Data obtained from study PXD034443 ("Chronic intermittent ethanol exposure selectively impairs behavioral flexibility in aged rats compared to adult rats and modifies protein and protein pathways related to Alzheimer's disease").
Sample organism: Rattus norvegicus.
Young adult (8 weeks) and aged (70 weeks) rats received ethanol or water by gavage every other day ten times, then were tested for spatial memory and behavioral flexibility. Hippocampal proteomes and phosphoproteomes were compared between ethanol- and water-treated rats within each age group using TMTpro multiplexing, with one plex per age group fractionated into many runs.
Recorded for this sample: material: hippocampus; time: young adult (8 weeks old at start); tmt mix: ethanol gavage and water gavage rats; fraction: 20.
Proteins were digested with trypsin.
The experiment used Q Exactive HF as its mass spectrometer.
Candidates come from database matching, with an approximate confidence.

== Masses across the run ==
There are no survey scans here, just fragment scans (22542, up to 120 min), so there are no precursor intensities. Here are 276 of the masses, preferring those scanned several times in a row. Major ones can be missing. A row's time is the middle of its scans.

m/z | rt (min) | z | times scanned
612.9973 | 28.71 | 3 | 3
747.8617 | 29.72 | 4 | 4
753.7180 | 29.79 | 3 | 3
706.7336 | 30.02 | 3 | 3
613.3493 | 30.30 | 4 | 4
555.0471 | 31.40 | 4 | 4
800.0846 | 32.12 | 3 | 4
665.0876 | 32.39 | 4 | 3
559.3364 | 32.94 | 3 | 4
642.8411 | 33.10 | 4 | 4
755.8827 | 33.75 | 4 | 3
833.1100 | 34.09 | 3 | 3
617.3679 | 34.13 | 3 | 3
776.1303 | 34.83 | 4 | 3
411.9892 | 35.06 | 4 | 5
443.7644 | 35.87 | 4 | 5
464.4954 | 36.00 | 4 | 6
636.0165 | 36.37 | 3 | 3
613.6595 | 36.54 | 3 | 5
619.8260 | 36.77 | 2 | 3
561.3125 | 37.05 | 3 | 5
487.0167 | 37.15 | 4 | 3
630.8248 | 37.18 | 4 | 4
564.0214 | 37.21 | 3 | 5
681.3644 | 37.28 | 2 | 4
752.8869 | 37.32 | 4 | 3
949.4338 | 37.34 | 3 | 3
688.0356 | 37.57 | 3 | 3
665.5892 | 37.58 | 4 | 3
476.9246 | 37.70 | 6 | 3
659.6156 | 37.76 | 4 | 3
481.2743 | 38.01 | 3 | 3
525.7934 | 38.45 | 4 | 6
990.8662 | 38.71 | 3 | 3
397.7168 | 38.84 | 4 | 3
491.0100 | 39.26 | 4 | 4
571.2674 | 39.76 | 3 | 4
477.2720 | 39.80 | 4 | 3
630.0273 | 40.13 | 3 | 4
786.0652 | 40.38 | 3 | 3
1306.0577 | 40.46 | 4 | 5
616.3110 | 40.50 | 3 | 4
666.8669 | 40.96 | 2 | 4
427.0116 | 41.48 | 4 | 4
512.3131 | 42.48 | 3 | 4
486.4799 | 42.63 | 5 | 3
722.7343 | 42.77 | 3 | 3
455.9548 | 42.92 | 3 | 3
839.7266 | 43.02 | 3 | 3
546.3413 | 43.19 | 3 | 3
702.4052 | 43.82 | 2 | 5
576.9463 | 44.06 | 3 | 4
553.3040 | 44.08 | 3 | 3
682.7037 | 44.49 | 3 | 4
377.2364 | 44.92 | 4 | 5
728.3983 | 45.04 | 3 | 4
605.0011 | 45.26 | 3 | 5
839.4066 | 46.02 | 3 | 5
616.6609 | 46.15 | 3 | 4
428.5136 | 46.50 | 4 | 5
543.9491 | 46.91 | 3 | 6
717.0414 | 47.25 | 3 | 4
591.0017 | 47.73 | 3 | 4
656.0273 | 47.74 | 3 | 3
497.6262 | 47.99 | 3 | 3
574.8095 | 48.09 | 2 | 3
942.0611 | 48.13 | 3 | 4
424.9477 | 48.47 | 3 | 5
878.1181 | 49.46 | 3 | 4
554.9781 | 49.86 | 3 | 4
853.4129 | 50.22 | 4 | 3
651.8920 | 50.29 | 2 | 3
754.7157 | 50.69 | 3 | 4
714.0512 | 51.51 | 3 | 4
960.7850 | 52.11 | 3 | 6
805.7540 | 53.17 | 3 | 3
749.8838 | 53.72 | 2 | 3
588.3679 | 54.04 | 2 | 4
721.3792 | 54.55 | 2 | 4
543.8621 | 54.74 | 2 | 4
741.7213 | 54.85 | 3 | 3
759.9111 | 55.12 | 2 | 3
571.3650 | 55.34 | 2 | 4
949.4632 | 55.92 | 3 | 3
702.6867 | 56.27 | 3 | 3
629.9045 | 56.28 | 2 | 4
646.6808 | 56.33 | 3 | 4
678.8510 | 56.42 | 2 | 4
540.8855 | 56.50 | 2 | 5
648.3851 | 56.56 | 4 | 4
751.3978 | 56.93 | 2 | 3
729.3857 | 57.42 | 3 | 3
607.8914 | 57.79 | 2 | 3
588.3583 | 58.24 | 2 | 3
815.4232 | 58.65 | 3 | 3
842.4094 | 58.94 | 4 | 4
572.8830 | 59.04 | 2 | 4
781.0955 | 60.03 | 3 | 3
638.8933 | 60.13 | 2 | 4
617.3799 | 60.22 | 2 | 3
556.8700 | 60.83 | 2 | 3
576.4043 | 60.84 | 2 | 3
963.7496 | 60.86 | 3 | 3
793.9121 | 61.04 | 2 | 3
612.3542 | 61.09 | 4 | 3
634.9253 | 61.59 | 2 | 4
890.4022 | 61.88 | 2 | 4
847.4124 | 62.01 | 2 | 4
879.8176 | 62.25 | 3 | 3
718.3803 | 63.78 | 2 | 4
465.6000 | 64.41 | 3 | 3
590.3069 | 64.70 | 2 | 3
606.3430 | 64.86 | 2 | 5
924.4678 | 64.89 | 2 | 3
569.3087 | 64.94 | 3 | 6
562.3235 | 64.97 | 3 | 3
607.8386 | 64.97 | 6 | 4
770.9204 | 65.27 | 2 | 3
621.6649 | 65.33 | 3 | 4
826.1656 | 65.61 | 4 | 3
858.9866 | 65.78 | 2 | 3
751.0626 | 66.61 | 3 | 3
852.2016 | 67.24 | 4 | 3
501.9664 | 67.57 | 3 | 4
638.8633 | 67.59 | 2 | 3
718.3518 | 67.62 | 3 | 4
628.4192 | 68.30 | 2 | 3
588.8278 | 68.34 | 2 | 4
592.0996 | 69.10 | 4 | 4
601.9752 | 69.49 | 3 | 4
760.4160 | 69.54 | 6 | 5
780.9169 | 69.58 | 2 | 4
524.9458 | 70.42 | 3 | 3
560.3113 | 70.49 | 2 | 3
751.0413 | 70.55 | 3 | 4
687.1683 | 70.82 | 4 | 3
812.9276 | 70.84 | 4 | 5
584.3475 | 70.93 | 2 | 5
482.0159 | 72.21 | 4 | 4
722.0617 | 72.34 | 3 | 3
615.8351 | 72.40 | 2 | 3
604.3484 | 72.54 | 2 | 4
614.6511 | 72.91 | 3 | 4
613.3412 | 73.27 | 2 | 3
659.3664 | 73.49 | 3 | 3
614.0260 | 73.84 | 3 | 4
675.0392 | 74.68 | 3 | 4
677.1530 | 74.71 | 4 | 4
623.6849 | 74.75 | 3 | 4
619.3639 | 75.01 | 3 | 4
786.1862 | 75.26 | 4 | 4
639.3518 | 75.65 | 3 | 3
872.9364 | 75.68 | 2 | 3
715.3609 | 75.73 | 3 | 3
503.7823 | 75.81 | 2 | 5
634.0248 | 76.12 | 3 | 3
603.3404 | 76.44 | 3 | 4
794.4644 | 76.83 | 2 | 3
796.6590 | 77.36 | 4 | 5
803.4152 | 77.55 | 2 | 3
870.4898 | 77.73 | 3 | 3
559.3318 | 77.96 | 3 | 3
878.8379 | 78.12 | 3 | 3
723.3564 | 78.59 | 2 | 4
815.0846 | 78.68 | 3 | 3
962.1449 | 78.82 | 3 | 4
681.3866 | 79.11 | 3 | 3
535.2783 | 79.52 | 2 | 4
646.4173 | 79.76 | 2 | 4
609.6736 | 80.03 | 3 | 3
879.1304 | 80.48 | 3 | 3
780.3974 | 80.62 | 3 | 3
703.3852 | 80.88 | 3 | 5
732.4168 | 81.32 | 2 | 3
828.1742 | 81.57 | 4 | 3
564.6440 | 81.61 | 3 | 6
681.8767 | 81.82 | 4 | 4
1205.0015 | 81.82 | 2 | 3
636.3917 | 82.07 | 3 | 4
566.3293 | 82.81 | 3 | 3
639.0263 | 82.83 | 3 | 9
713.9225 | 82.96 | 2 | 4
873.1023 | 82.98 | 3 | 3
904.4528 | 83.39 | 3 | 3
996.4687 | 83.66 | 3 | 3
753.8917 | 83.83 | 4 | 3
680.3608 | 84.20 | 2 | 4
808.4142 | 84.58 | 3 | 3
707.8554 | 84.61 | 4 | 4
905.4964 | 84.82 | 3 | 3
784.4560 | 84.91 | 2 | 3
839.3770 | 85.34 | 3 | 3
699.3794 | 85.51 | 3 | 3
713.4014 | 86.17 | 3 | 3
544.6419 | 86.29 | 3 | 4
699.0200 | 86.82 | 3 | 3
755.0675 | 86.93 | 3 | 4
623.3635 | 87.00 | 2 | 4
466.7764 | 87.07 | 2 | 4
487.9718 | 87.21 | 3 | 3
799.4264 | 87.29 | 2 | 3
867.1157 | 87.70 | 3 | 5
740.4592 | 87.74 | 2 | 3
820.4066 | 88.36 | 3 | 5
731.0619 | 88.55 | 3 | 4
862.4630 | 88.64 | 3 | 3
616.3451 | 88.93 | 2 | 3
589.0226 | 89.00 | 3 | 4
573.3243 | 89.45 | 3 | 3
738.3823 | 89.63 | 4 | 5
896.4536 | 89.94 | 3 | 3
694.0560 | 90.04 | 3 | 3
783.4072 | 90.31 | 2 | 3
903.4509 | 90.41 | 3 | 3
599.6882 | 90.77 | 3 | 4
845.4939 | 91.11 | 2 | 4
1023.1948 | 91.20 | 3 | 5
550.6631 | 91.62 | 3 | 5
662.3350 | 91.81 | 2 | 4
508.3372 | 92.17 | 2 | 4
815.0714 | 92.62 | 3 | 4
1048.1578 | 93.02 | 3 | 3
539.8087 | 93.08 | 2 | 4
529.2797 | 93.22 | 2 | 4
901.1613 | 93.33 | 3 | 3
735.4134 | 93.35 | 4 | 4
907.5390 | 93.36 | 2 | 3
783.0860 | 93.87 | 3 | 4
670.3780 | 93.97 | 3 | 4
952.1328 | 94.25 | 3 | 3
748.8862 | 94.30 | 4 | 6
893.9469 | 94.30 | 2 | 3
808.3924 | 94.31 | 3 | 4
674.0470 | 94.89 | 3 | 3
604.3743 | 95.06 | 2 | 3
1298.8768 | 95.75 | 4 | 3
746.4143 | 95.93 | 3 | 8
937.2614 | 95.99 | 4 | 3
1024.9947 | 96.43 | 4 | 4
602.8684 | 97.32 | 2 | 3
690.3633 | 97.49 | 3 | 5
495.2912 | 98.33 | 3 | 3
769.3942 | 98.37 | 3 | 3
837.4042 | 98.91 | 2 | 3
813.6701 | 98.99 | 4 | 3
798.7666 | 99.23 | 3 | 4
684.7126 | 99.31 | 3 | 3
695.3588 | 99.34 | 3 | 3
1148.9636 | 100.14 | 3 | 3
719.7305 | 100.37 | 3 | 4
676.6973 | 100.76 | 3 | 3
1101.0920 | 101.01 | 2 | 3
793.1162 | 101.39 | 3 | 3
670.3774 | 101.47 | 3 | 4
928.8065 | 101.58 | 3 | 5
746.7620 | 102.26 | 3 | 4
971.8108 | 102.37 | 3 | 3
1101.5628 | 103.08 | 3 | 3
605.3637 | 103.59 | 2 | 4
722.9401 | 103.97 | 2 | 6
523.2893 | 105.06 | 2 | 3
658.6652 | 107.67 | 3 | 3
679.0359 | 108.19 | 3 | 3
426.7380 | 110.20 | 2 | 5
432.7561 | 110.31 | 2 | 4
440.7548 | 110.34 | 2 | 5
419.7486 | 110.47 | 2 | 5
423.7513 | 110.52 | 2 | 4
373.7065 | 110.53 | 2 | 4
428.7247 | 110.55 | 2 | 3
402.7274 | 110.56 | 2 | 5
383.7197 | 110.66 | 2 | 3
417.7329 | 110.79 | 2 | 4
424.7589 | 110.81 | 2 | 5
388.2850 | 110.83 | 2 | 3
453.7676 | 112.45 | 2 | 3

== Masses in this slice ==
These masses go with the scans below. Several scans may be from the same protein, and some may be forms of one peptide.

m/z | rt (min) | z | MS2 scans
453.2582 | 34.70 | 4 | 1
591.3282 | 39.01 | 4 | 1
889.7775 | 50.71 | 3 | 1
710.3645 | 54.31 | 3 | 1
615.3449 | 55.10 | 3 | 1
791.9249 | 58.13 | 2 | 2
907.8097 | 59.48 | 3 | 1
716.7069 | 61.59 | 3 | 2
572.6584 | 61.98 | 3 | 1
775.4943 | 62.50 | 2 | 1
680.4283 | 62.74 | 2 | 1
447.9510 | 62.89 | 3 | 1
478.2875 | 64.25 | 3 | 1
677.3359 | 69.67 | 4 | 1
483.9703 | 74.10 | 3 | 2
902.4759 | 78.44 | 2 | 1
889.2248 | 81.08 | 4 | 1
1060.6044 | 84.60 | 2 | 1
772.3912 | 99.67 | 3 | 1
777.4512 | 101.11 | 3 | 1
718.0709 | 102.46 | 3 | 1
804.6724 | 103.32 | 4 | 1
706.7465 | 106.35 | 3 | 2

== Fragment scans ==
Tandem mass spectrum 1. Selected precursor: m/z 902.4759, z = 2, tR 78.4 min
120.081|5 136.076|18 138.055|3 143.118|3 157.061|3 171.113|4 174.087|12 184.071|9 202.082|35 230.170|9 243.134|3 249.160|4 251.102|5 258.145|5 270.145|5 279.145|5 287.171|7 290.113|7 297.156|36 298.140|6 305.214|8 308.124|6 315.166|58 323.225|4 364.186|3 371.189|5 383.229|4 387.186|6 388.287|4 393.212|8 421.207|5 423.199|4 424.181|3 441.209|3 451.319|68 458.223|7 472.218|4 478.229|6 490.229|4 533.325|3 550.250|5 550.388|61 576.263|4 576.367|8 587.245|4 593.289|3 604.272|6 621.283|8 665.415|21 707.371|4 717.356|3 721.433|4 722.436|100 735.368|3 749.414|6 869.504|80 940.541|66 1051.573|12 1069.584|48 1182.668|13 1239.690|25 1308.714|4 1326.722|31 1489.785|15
Proposed sequence: NSIYSGLEAFGDVK[+304.2071], probability 0.99
Labelled peaks: 451.319 [y1], 550.388 [y2], 665.415 [y3], 722.436 [y4], 869.504 [y5], 940.541 [y6], 1069.584 [y7], 1182.668 [y8], 1239.690 [y9], 1326.722 [y10], 1489.785 [y11], 202.082 [b2], 315.166 [b3], 478.229 [b4], 735.368 [b7], 1051.573 [y7-H2O], 1308.714 [y10-H2O], 184.071 [b2-H2O], 297.156 [b3-H2O], 298.140 [b3-NH3], 604.272 [b6-H2O], 717.356 [b7-H2O], 174.087 [a2], 287.171 [a3], 707.371 [a7], 143.118 [int GL-CO], 171.113 [int GL], 243.134 [int LE], 251.102 [int YS], 258.145 [int SGL], 290.113 [int YSG-H2O], 308.124 [int YSG], 364.186 [int SIY], 387.186 [int SGLE], 421.207 [int IYSG], 120.081 [Imm-F], 136.076 [Imm-Y], 305.214 [cleaved tag]

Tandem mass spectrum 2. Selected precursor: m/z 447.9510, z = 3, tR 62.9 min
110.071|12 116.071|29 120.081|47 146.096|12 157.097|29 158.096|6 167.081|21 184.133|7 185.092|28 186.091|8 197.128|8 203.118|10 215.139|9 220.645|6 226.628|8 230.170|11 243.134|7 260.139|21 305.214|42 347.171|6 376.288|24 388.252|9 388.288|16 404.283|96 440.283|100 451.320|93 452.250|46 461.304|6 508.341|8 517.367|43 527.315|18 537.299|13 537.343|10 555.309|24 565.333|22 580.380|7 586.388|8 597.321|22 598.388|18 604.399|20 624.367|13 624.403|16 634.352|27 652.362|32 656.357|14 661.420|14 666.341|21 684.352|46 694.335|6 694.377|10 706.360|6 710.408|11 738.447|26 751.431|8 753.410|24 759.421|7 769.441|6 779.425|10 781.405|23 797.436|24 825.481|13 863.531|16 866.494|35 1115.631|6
Proposed sequence: [+304.2071]-VLSGT[-18.0106]FK[+304.2071], probability 0.90
Labelled peaks: 451.320 [y1], 598.388 [y2], 738.447 [y4], 825.481 [y5], 404.283 [b1], 517.367 [b2], 604.399 [b3], 661.420 [b4], 580.380 [y2-H2O], 586.388 [b3-H2O], 376.288 [a1], 120.081 [Imm-F], 305.214 [cleaved tag]

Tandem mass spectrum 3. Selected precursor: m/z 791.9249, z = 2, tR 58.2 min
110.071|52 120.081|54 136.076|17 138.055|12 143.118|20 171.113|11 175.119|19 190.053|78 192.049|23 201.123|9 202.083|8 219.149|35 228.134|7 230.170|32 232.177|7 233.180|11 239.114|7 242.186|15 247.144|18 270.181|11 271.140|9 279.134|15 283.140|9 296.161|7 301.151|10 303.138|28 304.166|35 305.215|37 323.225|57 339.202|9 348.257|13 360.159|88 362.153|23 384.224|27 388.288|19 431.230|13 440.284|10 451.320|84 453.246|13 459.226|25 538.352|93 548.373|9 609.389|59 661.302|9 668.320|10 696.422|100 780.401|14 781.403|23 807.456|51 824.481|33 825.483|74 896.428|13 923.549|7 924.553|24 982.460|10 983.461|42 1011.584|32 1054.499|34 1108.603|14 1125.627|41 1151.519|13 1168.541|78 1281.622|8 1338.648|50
Proposed sequence: [+42.0106]-M[+15.9949]IGVNSVQSASK[+304.2071], probability 0.99
Labelled peaks: 451.320 [y1], 538.352 [y2], 609.389 [y3], 696.422 [y4], 824.481 [y5], 923.549 [y6], 190.053 [b1], 303.138 [b2], 360.159 [b3], 459.226 [b4], 807.456 [y5-NH3], 296.161 [b3-CH4SO], 431.230 [a4], 270.181 [int IGV], 271.140 [int GVN], 283.140 [int VNS-H2O], 301.151 [int VNS], 384.224 [int IGVN], 305.215 [cleaved tag]

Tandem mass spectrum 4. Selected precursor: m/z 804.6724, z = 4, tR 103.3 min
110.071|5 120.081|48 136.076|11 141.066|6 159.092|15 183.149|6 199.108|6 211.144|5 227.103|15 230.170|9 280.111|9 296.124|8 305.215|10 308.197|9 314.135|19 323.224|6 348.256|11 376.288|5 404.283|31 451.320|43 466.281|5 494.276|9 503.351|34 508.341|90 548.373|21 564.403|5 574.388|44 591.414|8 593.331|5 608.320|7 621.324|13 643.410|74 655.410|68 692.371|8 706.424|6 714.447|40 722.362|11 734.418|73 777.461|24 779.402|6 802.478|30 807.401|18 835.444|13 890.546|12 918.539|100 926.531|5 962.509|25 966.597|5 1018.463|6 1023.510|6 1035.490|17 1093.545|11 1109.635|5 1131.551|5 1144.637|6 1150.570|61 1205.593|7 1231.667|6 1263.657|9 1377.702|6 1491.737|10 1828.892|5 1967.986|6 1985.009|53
Proposed sequence: [+304.2071]-VVAC[+57.0215]AIPESPPLWNNIGMC[+57.0215]FFGK[+304.2071], probability 0.99
Labelled peaks: 451.320 [y1], 508.341 [y2], 655.410 [y3], 802.478 [y4], 962.509 [y5], 1093.545 [y6], 1150.570 [y7], 1263.657 [y8], 1377.702 [y9], 1491.737 [y10], 1985.009 [y14], 404.283 [b1], 503.351 [b2], 574.388 [b3], 734.418 [b4], 918.539 [b6], 1144.637 [b8], 1231.667 [b9], 1967.986 [y14-NH3], 376.288 [a1], 706.424 [a4], 890.546 [a6], 183.149 [int IP-CO], 199.108 [int PE-CO], 211.144 [int IP], 227.103 [int PE], 296.124 [int PES-H2O], 308.197 [int PPL], 314.135 [int PES], 494.276 [int PPLW], 608.320 [int PPLWN], 621.324 [int PESPPL], 722.362 [int PPLWNN], 120.081 [Imm-F], 159.092 [Imm-W], 305.215 [cleaved tag]

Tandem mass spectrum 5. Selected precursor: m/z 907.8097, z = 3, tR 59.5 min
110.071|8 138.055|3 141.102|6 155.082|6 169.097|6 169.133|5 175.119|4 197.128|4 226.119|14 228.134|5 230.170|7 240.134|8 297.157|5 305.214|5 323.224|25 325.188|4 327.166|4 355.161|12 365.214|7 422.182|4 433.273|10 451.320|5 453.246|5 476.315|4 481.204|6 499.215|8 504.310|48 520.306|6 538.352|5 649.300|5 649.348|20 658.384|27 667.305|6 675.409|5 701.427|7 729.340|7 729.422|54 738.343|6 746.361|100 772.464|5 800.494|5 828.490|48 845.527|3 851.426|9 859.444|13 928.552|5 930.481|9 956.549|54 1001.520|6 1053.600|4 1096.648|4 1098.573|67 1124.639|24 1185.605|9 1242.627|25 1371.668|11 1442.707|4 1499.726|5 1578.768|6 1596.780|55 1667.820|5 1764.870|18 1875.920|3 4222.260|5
Proposed sequence: [+304.2071]-GAAPGAVQPAPGAEGSPAAIPGAVSC[+57.0215]R selected as M+1, probability 0.99
Labelled peaks: 175.119 [y1], 422.182 [y3], 746.361 [y7], 859.444 [y8], 930.481 [y9], 1001.520 [y10], 1098.573 [y11], 1185.605 [y12], 1242.627 [y13], 1371.668 [y14], 1442.707 [y15], 1499.726 [y16], 1596.780 [y17], 1667.820 [y18], 1764.870 [y19], 433.273 [b2], 504.310 [b3], 658.384 [b5], 729.422 [b6], 828.490 [b7], 956.549 [b8], 1053.600 [b9], 1124.639 [b10], 729.340 [y7-NH3], 1578.768 [y17-H2O], 476.315 [a3], 701.427 [a6], 800.494 [a7], 928.552 [a8], 1096.648 [a10], 141.102 [int AP-CO], 155.082 [int PG], 169.097 [int AP], 226.119 [int QP], 228.134 [int VQ], 240.134 [int AAP], 297.157 [int QPA], 325.188 [int VQP], 327.166 [int SPAA], 355.161 [int PGAE], 453.246 [int PGAVQ], 499.215 [int PGAEGS], 305.214 [cleaved tag]

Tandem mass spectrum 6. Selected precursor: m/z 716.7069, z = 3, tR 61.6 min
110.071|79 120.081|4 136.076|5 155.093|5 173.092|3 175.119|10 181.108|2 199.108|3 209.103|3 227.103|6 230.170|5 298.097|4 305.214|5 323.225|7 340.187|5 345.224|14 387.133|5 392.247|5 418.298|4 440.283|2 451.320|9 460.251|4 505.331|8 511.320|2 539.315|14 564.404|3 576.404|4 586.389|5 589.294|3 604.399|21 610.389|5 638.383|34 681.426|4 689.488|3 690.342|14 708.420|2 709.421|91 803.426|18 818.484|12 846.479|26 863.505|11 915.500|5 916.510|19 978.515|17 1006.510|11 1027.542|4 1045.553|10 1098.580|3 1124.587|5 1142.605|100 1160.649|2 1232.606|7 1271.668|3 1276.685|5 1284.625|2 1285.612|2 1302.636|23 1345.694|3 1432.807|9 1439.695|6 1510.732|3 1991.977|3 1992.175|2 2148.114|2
Proposed sequence: [+304.2071]-SFVAHC[+57.0215]PELLTEDAVR, probability 0.99
Labelled peaks: 175.119 [y1], 345.224 [y3], 460.251 [y4], 589.294 [y5], 690.342 [y6], 803.426 [y7], 916.510 [y8], 1045.553 [y9], 1142.605 [y10], 1302.636 [y11], 1439.695 [y12], 1510.732 [y13], 392.247 [b1], 539.315 [b2], 638.383 [b3], 709.421 [b4], 846.479 [b5], 1006.510 [b6], 1232.606 [b8], 1345.694 [b9], 1027.542 [y9-H2O], 1124.587 [y10-H2O], 1284.625 [y11-H2O], 1285.612 [y11-NH3], 511.320 [a2], 610.389 [a3], 681.426 [a4], 818.484 [a5], 978.515 [a6], 2148.114 [prec], 181.108 [int AH-CO], 199.108 [int PE-CO], 209.103 [int AH], 227.103 [int PE], 298.097 [int HC[+57.0215]], 340.187 [int PEL], 387.133 [int C[+57.0215]PE], 110.071 [Imm-H], 120.081 [Imm-F], 305.214 [cleaved tag]

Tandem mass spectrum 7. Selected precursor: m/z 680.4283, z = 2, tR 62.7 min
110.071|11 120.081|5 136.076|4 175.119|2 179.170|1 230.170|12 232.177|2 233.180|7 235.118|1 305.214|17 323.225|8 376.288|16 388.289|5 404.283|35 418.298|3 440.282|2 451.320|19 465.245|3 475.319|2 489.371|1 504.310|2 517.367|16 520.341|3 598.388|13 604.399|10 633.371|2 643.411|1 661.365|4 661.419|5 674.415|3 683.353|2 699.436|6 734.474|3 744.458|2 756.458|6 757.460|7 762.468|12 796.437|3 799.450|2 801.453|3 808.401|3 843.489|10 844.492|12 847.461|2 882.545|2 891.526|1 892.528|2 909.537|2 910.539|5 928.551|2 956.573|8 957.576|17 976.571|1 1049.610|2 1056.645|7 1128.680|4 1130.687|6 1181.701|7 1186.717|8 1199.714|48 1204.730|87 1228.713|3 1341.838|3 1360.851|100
Compared with scan 2, this peptide measures about 18.01 Da heavier. The peaks in common include scan 2's b1, b2, b3, b4, y1 and y2. Moved by the same mass: that scan's y4 to 756.458, y5 to 843.489.
Proposed sequence: [+304.2071]-VLSGTFK[+304.2071], probability 0.99
Labelled peaks: 451.320 [y1], 598.388 [y2], 699.436 [y3], 756.458 [y4], 843.489 [y5], 956.573 [y6], 404.283 [b1], 517.367 [b2], 604.399 [b3], 661.419 [b4], 762.468 [b5], 909.537 [b6], 643.411 [b4-H2O], 744.458 [b5-H2O], 891.526 [b6-H2O], 376.288 [a1], 489.371 [a2], 734.474 [a5], 120.081 [Imm-F], 305.214 [cleaved tag]

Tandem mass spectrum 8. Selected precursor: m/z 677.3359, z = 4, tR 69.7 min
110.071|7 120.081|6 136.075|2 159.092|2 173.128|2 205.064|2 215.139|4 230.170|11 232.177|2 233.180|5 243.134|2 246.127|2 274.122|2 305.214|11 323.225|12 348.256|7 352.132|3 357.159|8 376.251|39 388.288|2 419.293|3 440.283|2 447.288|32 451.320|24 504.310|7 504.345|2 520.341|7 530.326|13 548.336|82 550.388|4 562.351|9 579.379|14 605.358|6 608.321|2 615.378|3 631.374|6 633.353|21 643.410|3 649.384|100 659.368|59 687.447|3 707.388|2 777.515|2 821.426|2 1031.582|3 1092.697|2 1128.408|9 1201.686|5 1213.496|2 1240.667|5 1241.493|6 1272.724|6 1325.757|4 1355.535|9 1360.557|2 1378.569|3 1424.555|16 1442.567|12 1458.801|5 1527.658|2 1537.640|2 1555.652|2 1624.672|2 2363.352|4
Proposed sequence: M[+15.9949]GFC[+57.0215]TDREDINSLC[+57.0215]LTVVQK[+304.2071], probability 0.99
Labelled peaks: 451.320 [y1], 579.379 [y2], 777.515 [y4], 205.064 [b2], 352.132 [b3], 1128.408 [b9], 1241.493 [b10], 1355.535 [b11], 1442.567 [b12], 1555.652 [b13], 562.351 [y2-NH3], 1378.569 [b12-CH4SO], 1424.555 [b12-H2O], 1537.640 [b13-H2O], 1213.496 [a10], 1527.658 [a13], 120.081 [Imm-F], 305.214 [cleaved tag]

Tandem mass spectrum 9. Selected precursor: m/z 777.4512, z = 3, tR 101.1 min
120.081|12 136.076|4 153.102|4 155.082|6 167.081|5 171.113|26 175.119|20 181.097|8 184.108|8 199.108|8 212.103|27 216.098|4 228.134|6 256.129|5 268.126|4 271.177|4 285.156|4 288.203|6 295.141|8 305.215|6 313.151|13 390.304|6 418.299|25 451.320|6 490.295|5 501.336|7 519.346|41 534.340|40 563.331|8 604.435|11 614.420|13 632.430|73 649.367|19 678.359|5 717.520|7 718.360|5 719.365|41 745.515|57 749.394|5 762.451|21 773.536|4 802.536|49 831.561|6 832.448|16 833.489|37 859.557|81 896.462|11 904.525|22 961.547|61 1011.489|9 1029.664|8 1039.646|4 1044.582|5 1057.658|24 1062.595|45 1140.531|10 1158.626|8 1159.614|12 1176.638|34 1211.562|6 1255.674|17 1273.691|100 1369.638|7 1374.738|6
Proposed sequence: [+304.2071]-LTLLGGPTPNTGAALDFVLR, probability 0.99
Labelled peaks: 175.119 [y1], 288.203 [y2], 534.340 [y4], 649.367 [y5], 762.451 [y6], 833.489 [y7], 904.525 [y8], 961.547 [y9], 1062.595 [y10], 1176.638 [y11], 1273.691 [y12], 1374.738 [y13], 418.299 [b1], 519.346 [b2], 632.430 [b3], 745.515 [b4], 802.536 [b5], 859.557 [b6], 1057.658 [b8], 271.177 [y2-NH3], 1044.582 [y10-H2O], 1158.626 [y11-H2O], 1159.614 [y11-NH3], 1255.674 [y12-H2O], 501.336 [b2-H2O], 614.420 [b3-H2O], 1039.646 [b8-H2O], 390.304 [a1], 604.435 [a3], 717.520 [a4], 831.561 [a6], 1029.664 [a8], 155.082 [int GP], 171.113 [int LG], 181.097 [int PT-H2O], 184.108 [int PN-CO], 199.108 [int PT], 212.103 [int PN], 216.098 [int NT], 228.134 [int LGG], 256.129 [int GPT], 295.141 [int TPN-H2O], 313.151 [int TPN], 120.081 [Imm-F], 305.215 [cleaved tag]
Further peaks fit a co-eluting peptide: [+304.2071]-GQNDLMGTAEDFADQFLR, 3+, precursor 778.05. Ions: 490.295 [b2], 563.331 [y4], 678.359 [y5], 719.365 [b4], 749.394 [y6], 832.448 [b5], 896.462 [y7], 1011.489 [y8], 1140.531 [y9], 1211.562 [y10], 1369.638 [y12]

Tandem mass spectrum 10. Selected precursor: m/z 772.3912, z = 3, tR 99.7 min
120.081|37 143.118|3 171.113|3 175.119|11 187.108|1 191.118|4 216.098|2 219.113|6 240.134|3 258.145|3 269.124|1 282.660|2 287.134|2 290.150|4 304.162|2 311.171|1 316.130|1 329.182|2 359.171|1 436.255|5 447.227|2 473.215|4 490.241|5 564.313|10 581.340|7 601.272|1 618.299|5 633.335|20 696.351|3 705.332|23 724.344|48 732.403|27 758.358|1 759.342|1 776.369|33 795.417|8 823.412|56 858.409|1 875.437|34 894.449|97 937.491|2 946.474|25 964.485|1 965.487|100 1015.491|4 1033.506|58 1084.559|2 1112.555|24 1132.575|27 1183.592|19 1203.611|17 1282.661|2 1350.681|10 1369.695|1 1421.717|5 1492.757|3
Proposed sequence: [+304.2071]-MQC[+57.0215]VAAFAVSAVASQWER, probability 0.99
Labelled peaks: 175.119 [y1], 304.162 [y2], 490.241 [y3], 618.299 [y4], 705.332 [y5], 776.369 [y6], 875.437 [y7], 946.474 [y8], 1033.506 [y9], 1132.575 [y10], 1203.611 [y11], 1350.681 [y12], 1421.717 [y13], 1492.757 [y14], 436.255 [b1], 564.313 [b2], 724.344 [b3], 823.412 [b4], 894.449 [b5], 965.487 [b6], 1112.555 [b7], 1183.592 [b8], 1282.661 [b9], 1369.695 [b10], 287.134 [y2-NH3], 473.215 [y3-NH3], 601.272 [y4-NH3], 758.358 [y6-H2O], 759.342 [y6-NH3], 858.409 [y7-NH3], 1015.491 [y9-H2O], 696.351 [a3], 795.417 [a4], 937.491 [a6], 1084.559 [a7], 143.118 [int VA-CO], 171.113 [int VA], 187.108 [int VS], 191.118 [int AF-CO], 216.098 [int SQ], 219.113 [int AF], 240.134 [int AVS-H2O], 258.145 [int AVS], 290.150 [int AAF], 316.130 [int WE], 329.182 [int AVSA], 120.081 [Imm-F]

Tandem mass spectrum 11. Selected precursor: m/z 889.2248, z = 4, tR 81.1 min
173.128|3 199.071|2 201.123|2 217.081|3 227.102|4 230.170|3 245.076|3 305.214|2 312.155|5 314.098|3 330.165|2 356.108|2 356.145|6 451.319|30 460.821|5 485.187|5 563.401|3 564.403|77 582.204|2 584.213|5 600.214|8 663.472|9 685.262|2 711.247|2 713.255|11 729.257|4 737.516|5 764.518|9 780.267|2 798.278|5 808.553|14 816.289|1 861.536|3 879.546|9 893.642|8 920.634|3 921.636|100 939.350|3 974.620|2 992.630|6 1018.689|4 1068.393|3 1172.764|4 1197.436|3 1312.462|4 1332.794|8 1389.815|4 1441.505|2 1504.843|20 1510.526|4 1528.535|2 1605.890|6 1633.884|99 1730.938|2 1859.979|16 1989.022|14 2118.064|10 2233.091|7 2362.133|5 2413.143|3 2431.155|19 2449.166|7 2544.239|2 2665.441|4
Proposed sequence: [+304.2071]-K[+304.2071]AIPPGC[+57.0215]GDEPEEEDESILDTVIK[+304.2071], probability 0.99
Labelled peaks: 451.319 [y1], 564.403 [y2], 663.472 [y3], 764.518 [y4], 879.546 [y5], 992.630 [y6], 737.516 [b1], 808.553 [b2], 921.636 [b3], 1018.689 [b4], 1172.764 [b6], 1332.794 [b7], 1389.815 [b8], 1504.843 [b9], 1633.884 [b10], 1730.938 [b11], 1859.979 [b12], 1989.022 [b13], 2118.064 [b14], 2233.091 [b15], 2362.133 [b16], 2449.166 [b17], 861.536 [y5-H2O], 974.620 [y6-H2O], 2431.155 [b17-H2O], 2544.239 [b18-H2O], 893.642 [a3], 1605.890 [a10], 173.128 [int SI-CO], 199.071 [int ES-H2O], 201.123 [int SI], 217.081 [int ES], 227.102 [int EP], 245.076 [int DE], 312.155 [int ESI-H2O], 330.165 [int ESI], 356.145 [int EPE], 485.187 [int EPEE], 584.213 [int PPGC[+57.0215]GD], 600.214 [int PEEED], 729.257 [int PEEEDE], 305.214 [cleaved tag]

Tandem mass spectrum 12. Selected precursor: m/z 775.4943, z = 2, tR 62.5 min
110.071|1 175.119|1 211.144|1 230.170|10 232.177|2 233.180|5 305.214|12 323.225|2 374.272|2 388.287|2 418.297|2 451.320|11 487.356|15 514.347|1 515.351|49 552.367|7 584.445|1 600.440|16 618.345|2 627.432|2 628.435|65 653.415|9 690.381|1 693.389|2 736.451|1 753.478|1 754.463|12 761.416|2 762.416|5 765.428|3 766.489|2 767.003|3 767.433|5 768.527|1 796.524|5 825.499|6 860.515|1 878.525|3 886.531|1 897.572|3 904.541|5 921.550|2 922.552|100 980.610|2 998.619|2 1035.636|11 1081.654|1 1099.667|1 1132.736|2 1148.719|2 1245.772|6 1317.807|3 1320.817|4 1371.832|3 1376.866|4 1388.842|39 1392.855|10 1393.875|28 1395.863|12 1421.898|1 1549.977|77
Proposed sequence: [+304.2071]-PLLPATTTK[+304.2071], probability 0.99
Labelled peaks: 451.320 [y1], 552.367 [y2], 653.415 [y3], 754.463 [y4], 825.499 [y5], 922.552 [y6], 1035.636 [y7], 1148.719 [y8], 515.351 [b2], 628.435 [b3], 796.524 [b5], 897.572 [b6], 998.619 [b7], 1099.667 [b8], 736.451 [y4-H2O], 904.541 [y6-H2O], 980.610 [b7-H2O], 1081.654 [b8-H2O], 374.272 [a1], 487.356 [a2], 600.440 [a3], 768.527 [a5], 766.489 [prec-H2O++], 1549.977 [prec], 211.144 [int LP], 305.214 [cleaved tag]

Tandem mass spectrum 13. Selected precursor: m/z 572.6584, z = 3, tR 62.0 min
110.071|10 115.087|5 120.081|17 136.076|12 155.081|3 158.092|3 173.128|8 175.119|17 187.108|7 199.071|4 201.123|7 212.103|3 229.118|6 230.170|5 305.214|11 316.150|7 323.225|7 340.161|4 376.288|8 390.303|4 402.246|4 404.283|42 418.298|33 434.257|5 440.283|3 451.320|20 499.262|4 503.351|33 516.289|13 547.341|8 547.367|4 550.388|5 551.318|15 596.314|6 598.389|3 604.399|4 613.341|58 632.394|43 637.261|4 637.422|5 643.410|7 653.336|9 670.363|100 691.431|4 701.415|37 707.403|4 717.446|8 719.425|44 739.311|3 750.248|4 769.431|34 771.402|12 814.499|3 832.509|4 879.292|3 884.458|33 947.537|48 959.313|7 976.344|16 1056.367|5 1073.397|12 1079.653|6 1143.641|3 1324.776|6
Proposed sequence: [+304.2071]-VVESLDVGPNQVR, probability 0.99
Labelled peaks: 175.119 [y1], 402.246 [y3], 516.289 [y4], 613.341 [y5], 670.363 [y6], 769.431 [y7], 884.458 [y8], 404.283 [b1], 503.351 [b2], 632.394 [b3], 719.425 [b4], 832.509 [b5], 947.537 [b6], 158.092 [y1-NH3], 499.262 [y4-NH3], 596.314 [y5-NH3], 653.336 [y6-NH3], 701.415 [b4-H2O], 814.499 [b5-H2O], 376.288 [a1], 604.399 [a3], 691.431 [a4], 155.081 [int GP], 173.128 [int SL-CO], 201.123 [int SL], 212.103 [int PN], 229.118 [int VE], 316.150 [int VES], 340.161 [int PNQ], 305.214 [cleaved tag]

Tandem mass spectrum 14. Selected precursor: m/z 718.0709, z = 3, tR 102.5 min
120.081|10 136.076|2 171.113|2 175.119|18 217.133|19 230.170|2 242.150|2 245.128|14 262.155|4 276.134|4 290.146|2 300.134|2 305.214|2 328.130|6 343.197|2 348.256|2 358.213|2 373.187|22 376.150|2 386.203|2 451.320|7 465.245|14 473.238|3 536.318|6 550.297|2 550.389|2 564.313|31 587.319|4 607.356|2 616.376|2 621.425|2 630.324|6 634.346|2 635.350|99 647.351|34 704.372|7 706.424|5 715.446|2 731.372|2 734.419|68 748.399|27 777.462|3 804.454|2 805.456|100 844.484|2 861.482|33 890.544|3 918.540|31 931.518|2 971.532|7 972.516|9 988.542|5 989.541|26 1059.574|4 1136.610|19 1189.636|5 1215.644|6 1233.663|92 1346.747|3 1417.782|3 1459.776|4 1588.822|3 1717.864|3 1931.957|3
Proposed sequence: [+304.2071]-C[+57.0215]VAVALPFQLTPFLDR selected as M+1, probability 0.99
Labelled peaks: 175.119 [y1], 290.146 [y2], 550.297 [y4], 647.351 [y5], 748.399 [y6], 861.482 [y7], 989.541 [y8], 1136.610 [y9], 1233.663 [y10], 1346.747 [y11], 1417.782 [y12], 465.245 [b1], 564.313 [b2], 635.350 [b3], 734.419 [b4], 805.456 [b5], 918.540 [b6], 386.203 [y3-NH3], 630.324 [y5-NH3], 731.372 [y6-NH3], 971.532 [y8-H2O], 972.516 [y8-NH3], 1215.644 [y10-H2O], 536.318 [a2], 607.356 [a3], 706.424 [a4], 777.462 [a5], 890.544 [a6], 171.113 [int VA], 217.133 [int PF-CO], 242.150 [int QL], 245.128 [int PF], 276.134 [int FQ], 343.197 [int QLT], 358.213 [int LPF], 373.187 [int PFQ], 473.238 [int PFLD], 587.319 [int PFQLT], 120.081 [Imm-F], 305.214 [cleaved tag]

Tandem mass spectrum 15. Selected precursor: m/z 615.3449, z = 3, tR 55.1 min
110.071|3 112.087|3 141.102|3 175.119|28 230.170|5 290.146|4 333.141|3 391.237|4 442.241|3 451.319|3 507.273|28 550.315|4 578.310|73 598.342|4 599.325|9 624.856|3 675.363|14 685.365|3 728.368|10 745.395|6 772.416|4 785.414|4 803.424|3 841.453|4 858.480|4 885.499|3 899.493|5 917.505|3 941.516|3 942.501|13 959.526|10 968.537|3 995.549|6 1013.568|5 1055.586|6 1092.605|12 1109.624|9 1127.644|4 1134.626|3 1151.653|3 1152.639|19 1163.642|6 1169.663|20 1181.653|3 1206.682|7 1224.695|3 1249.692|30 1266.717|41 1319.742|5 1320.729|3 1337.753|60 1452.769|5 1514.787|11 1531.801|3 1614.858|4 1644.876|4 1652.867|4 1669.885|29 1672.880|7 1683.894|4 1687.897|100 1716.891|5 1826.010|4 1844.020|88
Proposed sequence: not identified

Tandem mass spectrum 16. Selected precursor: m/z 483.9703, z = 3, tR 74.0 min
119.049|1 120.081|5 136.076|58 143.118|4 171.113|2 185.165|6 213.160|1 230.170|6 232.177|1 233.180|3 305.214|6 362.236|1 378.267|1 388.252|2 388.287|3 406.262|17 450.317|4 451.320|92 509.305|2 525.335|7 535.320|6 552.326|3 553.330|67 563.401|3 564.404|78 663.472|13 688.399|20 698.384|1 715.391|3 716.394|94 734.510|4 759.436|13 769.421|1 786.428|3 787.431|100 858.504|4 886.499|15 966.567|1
Proposed sequence: [+304.2071]-TFYAVLK[+304.2071], probability 0.99
Labelled peaks: 451.320 [y1], 564.404 [y2], 663.472 [y3], 734.510 [y4], 406.262 [b1], 553.330 [b2], 716.394 [b3], 787.431 [b4], 886.499 [b5], 535.320 [b2-H2O], 698.384 [b3-H2O], 769.421 [b4-H2O], 378.267 [a1], 525.335 [a2], 688.399 [a3], 759.436 [a4], 858.504 [a5], 143.118 [int AV-CO], 171.113 [int AV], 185.165 [int VL-CO], 213.160 [int VL], 120.081 [Imm-F], 136.076 [Imm-Y], 305.214 [cleaved tag]

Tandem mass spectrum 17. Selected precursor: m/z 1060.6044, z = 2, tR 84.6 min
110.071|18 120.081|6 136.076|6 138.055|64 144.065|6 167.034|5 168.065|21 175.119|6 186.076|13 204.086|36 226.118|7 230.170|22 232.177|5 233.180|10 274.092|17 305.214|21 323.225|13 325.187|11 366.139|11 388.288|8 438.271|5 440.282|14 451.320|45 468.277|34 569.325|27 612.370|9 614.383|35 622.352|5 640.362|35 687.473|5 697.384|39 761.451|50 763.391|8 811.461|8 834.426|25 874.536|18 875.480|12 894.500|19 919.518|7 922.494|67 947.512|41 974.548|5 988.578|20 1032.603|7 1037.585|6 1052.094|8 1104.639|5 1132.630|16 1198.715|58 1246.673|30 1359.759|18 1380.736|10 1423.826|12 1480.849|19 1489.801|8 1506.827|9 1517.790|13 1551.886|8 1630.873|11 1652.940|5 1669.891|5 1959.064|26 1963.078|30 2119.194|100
Proposed sequence: [+304.2071]-YTAGPQPLNIFYK[+304.2071], probability 0.99
Labelled peaks: 451.320 [y1], 614.383 [y2], 761.451 [y3], 874.536 [y4], 988.578 [y5], 1198.715 [y7], 1423.826 [y9], 1480.849 [y10], 1551.886 [y11], 1652.940 [y12], 468.277 [b1], 569.325 [b2], 640.362 [b3], 697.384 [b4], 922.494 [b6], 1132.630 [b8], 1246.673 [b9], 1359.759 [b10], 1506.827 [b11], 1669.891 [b12], 622.352 [b3-H2O], 1489.801 [b11-NH3], 440.282 [a1], 612.370 [a3], 894.500 [a6], 1104.639 [a8], 1052.094 [prec-NH3++], 226.118 [int PQ], 325.187 [int PLN], 438.271 [int PLNI], 120.081 [Imm-F], 136.076 [Imm-Y], 305.214 [cleaved tag]

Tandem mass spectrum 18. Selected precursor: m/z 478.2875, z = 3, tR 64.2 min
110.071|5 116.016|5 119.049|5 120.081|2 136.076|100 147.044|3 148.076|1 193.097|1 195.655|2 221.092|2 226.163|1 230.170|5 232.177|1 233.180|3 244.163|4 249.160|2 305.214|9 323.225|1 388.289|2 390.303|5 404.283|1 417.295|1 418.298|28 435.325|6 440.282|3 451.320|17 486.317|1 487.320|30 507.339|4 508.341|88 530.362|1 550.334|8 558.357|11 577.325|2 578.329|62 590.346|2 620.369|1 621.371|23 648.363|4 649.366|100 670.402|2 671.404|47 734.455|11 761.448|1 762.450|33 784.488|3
Proposed sequence: [+304.2071]-LC[+57.0215]ALYGK[+304.2071], probability 0.99
Labelled peaks: 451.320 [y1], 226.163 [y1++], 508.341 [y2], 671.404 [y3], 784.488 [y4], 418.298 [b1], 578.329 [b2], 649.366 [b3], 762.450 [b4], 390.303 [a1], 550.334 [a2], 621.371 [a3], 734.455 [a4], 193.097 [int YG-CO], 221.092 [int YG], 136.076 [Imm-Y], 305.214 [cleaved tag]

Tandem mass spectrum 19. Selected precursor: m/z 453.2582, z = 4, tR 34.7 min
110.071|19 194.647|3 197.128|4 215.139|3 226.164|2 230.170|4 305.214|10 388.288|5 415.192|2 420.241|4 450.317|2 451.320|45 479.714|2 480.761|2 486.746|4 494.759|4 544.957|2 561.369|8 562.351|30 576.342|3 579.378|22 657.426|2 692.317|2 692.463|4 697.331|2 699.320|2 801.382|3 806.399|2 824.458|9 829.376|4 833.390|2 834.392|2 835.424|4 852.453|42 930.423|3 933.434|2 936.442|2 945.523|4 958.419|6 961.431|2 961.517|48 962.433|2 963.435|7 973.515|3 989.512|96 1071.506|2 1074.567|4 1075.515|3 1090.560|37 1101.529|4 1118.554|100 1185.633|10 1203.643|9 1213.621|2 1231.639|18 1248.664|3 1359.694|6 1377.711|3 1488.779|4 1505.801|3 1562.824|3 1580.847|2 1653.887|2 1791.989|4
Proposed sequence: [+304.2071]-DRFEHELQK[+304.2071], probability 0.99
Labelled peaks: 451.320 [y1], 226.164 [y1++], 579.378 [y2], 692.463 [y3], 420.241 [b1], 576.342 [b2], 852.453 [b4], 989.512 [b5], 1118.554 [b6], 1231.639 [b7], 1359.694 [b8], 561.369 [y2-H2O], 562.351 [y2-NH3], 835.424 [b4-NH3], 486.746 [b5-NH3++], 1101.529 [b6-NH3], 1213.621 [b7-H2O], 824.458 [a4], 961.517 [a5], 1090.560 [a6], 1203.643 [a7], 110.071 [Imm-H], 305.214 [cleaved tag]

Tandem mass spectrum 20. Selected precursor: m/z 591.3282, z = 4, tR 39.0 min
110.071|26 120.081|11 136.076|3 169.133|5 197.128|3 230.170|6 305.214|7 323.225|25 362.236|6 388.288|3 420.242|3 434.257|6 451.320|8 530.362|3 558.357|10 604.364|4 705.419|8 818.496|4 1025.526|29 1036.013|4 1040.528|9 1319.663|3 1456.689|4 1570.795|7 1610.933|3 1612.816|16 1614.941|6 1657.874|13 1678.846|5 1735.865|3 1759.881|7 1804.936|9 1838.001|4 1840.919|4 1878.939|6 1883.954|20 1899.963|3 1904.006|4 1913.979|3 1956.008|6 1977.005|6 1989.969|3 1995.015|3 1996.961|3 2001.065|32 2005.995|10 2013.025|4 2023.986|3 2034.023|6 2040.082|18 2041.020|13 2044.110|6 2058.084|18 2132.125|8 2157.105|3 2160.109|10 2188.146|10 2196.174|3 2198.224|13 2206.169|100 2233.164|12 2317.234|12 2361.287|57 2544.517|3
Proposed sequence: unassigned

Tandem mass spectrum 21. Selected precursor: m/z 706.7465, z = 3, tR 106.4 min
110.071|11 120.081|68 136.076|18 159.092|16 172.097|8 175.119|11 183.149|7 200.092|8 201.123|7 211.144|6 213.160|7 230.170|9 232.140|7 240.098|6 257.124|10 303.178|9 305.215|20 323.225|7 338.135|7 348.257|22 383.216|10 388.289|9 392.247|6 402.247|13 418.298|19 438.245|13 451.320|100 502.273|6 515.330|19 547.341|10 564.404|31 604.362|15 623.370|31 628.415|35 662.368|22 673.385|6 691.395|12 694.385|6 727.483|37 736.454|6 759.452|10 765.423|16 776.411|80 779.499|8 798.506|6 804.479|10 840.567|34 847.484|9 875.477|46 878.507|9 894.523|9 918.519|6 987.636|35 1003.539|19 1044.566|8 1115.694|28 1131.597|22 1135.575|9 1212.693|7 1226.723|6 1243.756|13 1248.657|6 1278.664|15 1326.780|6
Proposed sequence: [+304.2071]-IEDNVQQFLVLLVAGR, probability 0.99
Labelled peaks: 175.119 [y1], 232.140 [y2], 303.178 [y3], 402.247 [y4], 515.330 [y5], 628.415 [y6], 727.483 [y7], 840.567 [y8], 987.636 [y9], 1115.694 [y10], 1243.756 [y11], 418.298 [b1], 547.341 [b2], 662.368 [b3], 776.411 [b4], 875.477 [b5], 1003.539 [b6], 1131.597 [b7], 1278.664 [b8], 1226.723 [y11-NH3], 847.484 [a5], 213.160 [int LV], 257.124 [int QQ], 120.081 [Imm-F], 305.215 [cleaved tag]

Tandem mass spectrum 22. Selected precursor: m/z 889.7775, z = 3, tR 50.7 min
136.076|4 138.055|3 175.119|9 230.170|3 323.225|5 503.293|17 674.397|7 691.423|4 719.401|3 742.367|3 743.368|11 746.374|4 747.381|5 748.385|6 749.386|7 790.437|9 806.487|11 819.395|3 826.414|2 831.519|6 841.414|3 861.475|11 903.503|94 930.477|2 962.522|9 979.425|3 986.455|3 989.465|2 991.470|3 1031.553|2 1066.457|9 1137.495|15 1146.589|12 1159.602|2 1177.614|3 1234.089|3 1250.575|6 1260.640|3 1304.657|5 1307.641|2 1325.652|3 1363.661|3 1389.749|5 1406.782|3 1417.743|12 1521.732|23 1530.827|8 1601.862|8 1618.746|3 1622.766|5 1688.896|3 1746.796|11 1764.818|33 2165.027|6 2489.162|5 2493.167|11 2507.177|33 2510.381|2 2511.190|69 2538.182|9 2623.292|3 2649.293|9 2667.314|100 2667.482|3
Proposed sequence: [+304.2071]-MVRPN[+0.9840]QDGTLIASC[+57.0215]SNDQTVR, probability 0.99
Labelled peaks: 175.119 [y1], 503.293 [y4], 819.395 [y7], 979.425 [y8], 1066.457 [y9], 1137.495 [y10], 1250.575 [y11], 1363.661 [y12], 1521.732 [y14], 1764.818 [y16], 691.423 [b3], 903.503 [b5], 1031.553 [b6], 1146.589 [b7], 1304.657 [b9], 1417.743 [b10], 1530.827 [b11], 1601.862 [b12], 1688.896 [b13], 2165.027 [b17], 1618.746 [y15-H2O], 1746.796 [y16-H2O], 674.397 [b3-NH3], 1389.749 [a10], 2667.314 [prec]

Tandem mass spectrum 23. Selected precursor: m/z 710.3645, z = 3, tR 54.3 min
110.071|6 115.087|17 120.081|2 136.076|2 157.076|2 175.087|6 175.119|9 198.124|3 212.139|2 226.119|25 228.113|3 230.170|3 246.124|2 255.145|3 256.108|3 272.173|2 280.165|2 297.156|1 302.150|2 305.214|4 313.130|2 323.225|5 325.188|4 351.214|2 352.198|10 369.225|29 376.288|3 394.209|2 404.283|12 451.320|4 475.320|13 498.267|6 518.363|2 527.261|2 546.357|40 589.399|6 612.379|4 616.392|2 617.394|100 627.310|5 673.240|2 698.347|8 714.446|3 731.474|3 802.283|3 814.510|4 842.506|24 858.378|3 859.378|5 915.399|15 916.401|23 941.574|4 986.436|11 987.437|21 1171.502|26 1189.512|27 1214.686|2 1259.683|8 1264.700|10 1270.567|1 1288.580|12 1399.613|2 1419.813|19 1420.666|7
Proposed sequence: [+304.2071]-VAAAPQVW[+15.9949]AGC[+57.0215]AEEPPR, probability 0.90
Labelled peaks: 175.119 [y1], 272.173 [y2], 369.225 [y3], 498.267 [y4], 627.310 [y5], 698.347 [y6], 858.378 [y7], 915.399 [y8], 986.436 [y9], 404.283 [b1], 475.320 [b2], 546.357 [b3], 617.394 [b4], 714.446 [b5], 842.506 [b6], 941.574 [b7], 1214.686 [b9], 255.145 [y2-NH3], 351.214 [y3-H2O], 352.198 [y3-NH3], 376.288 [a1], 518.363 [a3], 589.399 [a4], 814.510 [a6], 198.124 [int PQ-CO], 226.119 [int PQ], 297.156 [int APQ], 302.150 [int VW[+15.9949]], 325.188 [int PQV], 527.261 [int PQVW[+15.9949]], 305.214 [cleaved tag]

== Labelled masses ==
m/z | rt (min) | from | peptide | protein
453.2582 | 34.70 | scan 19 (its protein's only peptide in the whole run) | [+304.2071]-DRFEHELQK[+304.2071] | Mtcl3 (rests on one peptide)
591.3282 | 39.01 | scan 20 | not assigned | -
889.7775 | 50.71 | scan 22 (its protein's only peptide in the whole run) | [+304.2071]-MVRPN[+0.9840]QDGTLIASC[+57.0215]SNDQTVR | Pafah1b1 (rests on one peptide)
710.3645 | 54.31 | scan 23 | [+304.2071]-VAAAPQVW[+15.9949]AGC[+57.0215]AEEPPR | Dbn1
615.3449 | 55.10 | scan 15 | not assigned | -
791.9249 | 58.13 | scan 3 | [+42.0106]-M[+15.9949]IGVNSVQSASK[+304.2071] | Psd3
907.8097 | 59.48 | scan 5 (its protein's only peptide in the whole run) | [+304.2071]-GAAPGAVQPAPGAEGSPAAIPGAVSC[+57.0215]R selected as M+1 | Mtcl3 (rests on one peptide)
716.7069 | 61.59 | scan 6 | [+304.2071]-SFVAHC[+57.0215]PELLTEDAVR | Heatr5b
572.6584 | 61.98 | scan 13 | [+304.2071]-VVESLDVGPNQVR | Col6a3
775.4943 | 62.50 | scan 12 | [+304.2071]-PLLPATTTK[+304.2071] | Psd3
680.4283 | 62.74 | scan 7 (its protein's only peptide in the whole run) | [+304.2071]-VLSGTFK[+304.2071] | Echdc1 (rests on one peptide)
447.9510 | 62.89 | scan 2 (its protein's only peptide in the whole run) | [+304.2071]-VLSGT[-18.0106]FK[+304.2071] | Echdc1 (rests on one peptide)
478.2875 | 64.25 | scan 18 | [+304.2071]-LC[+57.0215]ALYGK[+304.2071] | Osbpl1a
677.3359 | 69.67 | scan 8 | M[+15.9949]GFC[+57.0215]TDREDINSLC[+57.0215]LTVVQK[+304.2071] | Hmgcs1
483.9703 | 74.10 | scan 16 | [+304.2071]-TFYAVLK[+304.2071] | Psd3
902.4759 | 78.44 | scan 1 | NSIYSGLEAFGDVK[+304.2071] | Hmgcs1
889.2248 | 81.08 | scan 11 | [+304.2071]-K[+304.2071]AIPPGC[+57.0215]GDEPEEEDESILDTVIK[+304.2071] | Cplx1
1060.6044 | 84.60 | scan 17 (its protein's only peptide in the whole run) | [+304.2071]-YTAGPQPLNIFYK[+304.2071] | Slc33a1 (rests on one peptide)
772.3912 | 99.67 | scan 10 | [+304.2071]-MQC[+57.0215]VAAFAVSAVASQWER | Osbpl1a
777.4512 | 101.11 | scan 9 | [+304.2071]-LTLLGGPTPNTGAALDFVLR | Col6a3
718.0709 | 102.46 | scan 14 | [+304.2071]-C[+57.0215]VAVALPFQLTPFLDR selected as M+1 | Heatr5b
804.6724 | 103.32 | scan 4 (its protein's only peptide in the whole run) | [+304.2071]-VVAC[+57.0215]AIPESPPLWNNIGMC[+57.0215]FFGK[+304.2071] | Bbs4 (rests on one peptide)
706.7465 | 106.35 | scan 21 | [+304.2071]-IEDNVQQFLVLLVAGR | Col6a3

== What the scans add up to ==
- Scans 1 and 8: 2 peptides of Hydroxymethylglutaryl-CoA synthase, cytoplasmic (Hmgcs1, P17425). These scans cover residues 56-75 and 292-305 of its 520 residues.
- Scans 3, 12 and 16: 3 peptides of Pleckstrin and Sec7 domain containing 3 (Psd3, D4A404). These scans cover residues 1-12, 142-148 and 246-254 of its 376 residues.
- Scans 5 and 19: 2 peptides of MTCL family member 3 (Mtcl3, A0ABK0L8H3). These scans cover residues 112-138 and 548-556 of its 974 residues.
- Scans 6 and 14: 2 peptides of HEAT repeat containing 5B (Heatr5b, A0ABK0LGW6). These scans cover residues 479-494 and 628-643 of its 2078 residues.
- Scans 9, 13 and 21: 3 peptides of Collagen alpha-3(VI) chain (Col6a3, A0A8I6AHL9). These scans cover residues 936-951, 1052-1064 and 1096-1115 of its 3316 residues.
- Scans 10 and 18: 2 peptides of Oxysterol-binding protein-related protein 1 (Osbpl1a, Q8K4M9). These scans cover residues 603-620 and 768-774 of its 950 residues.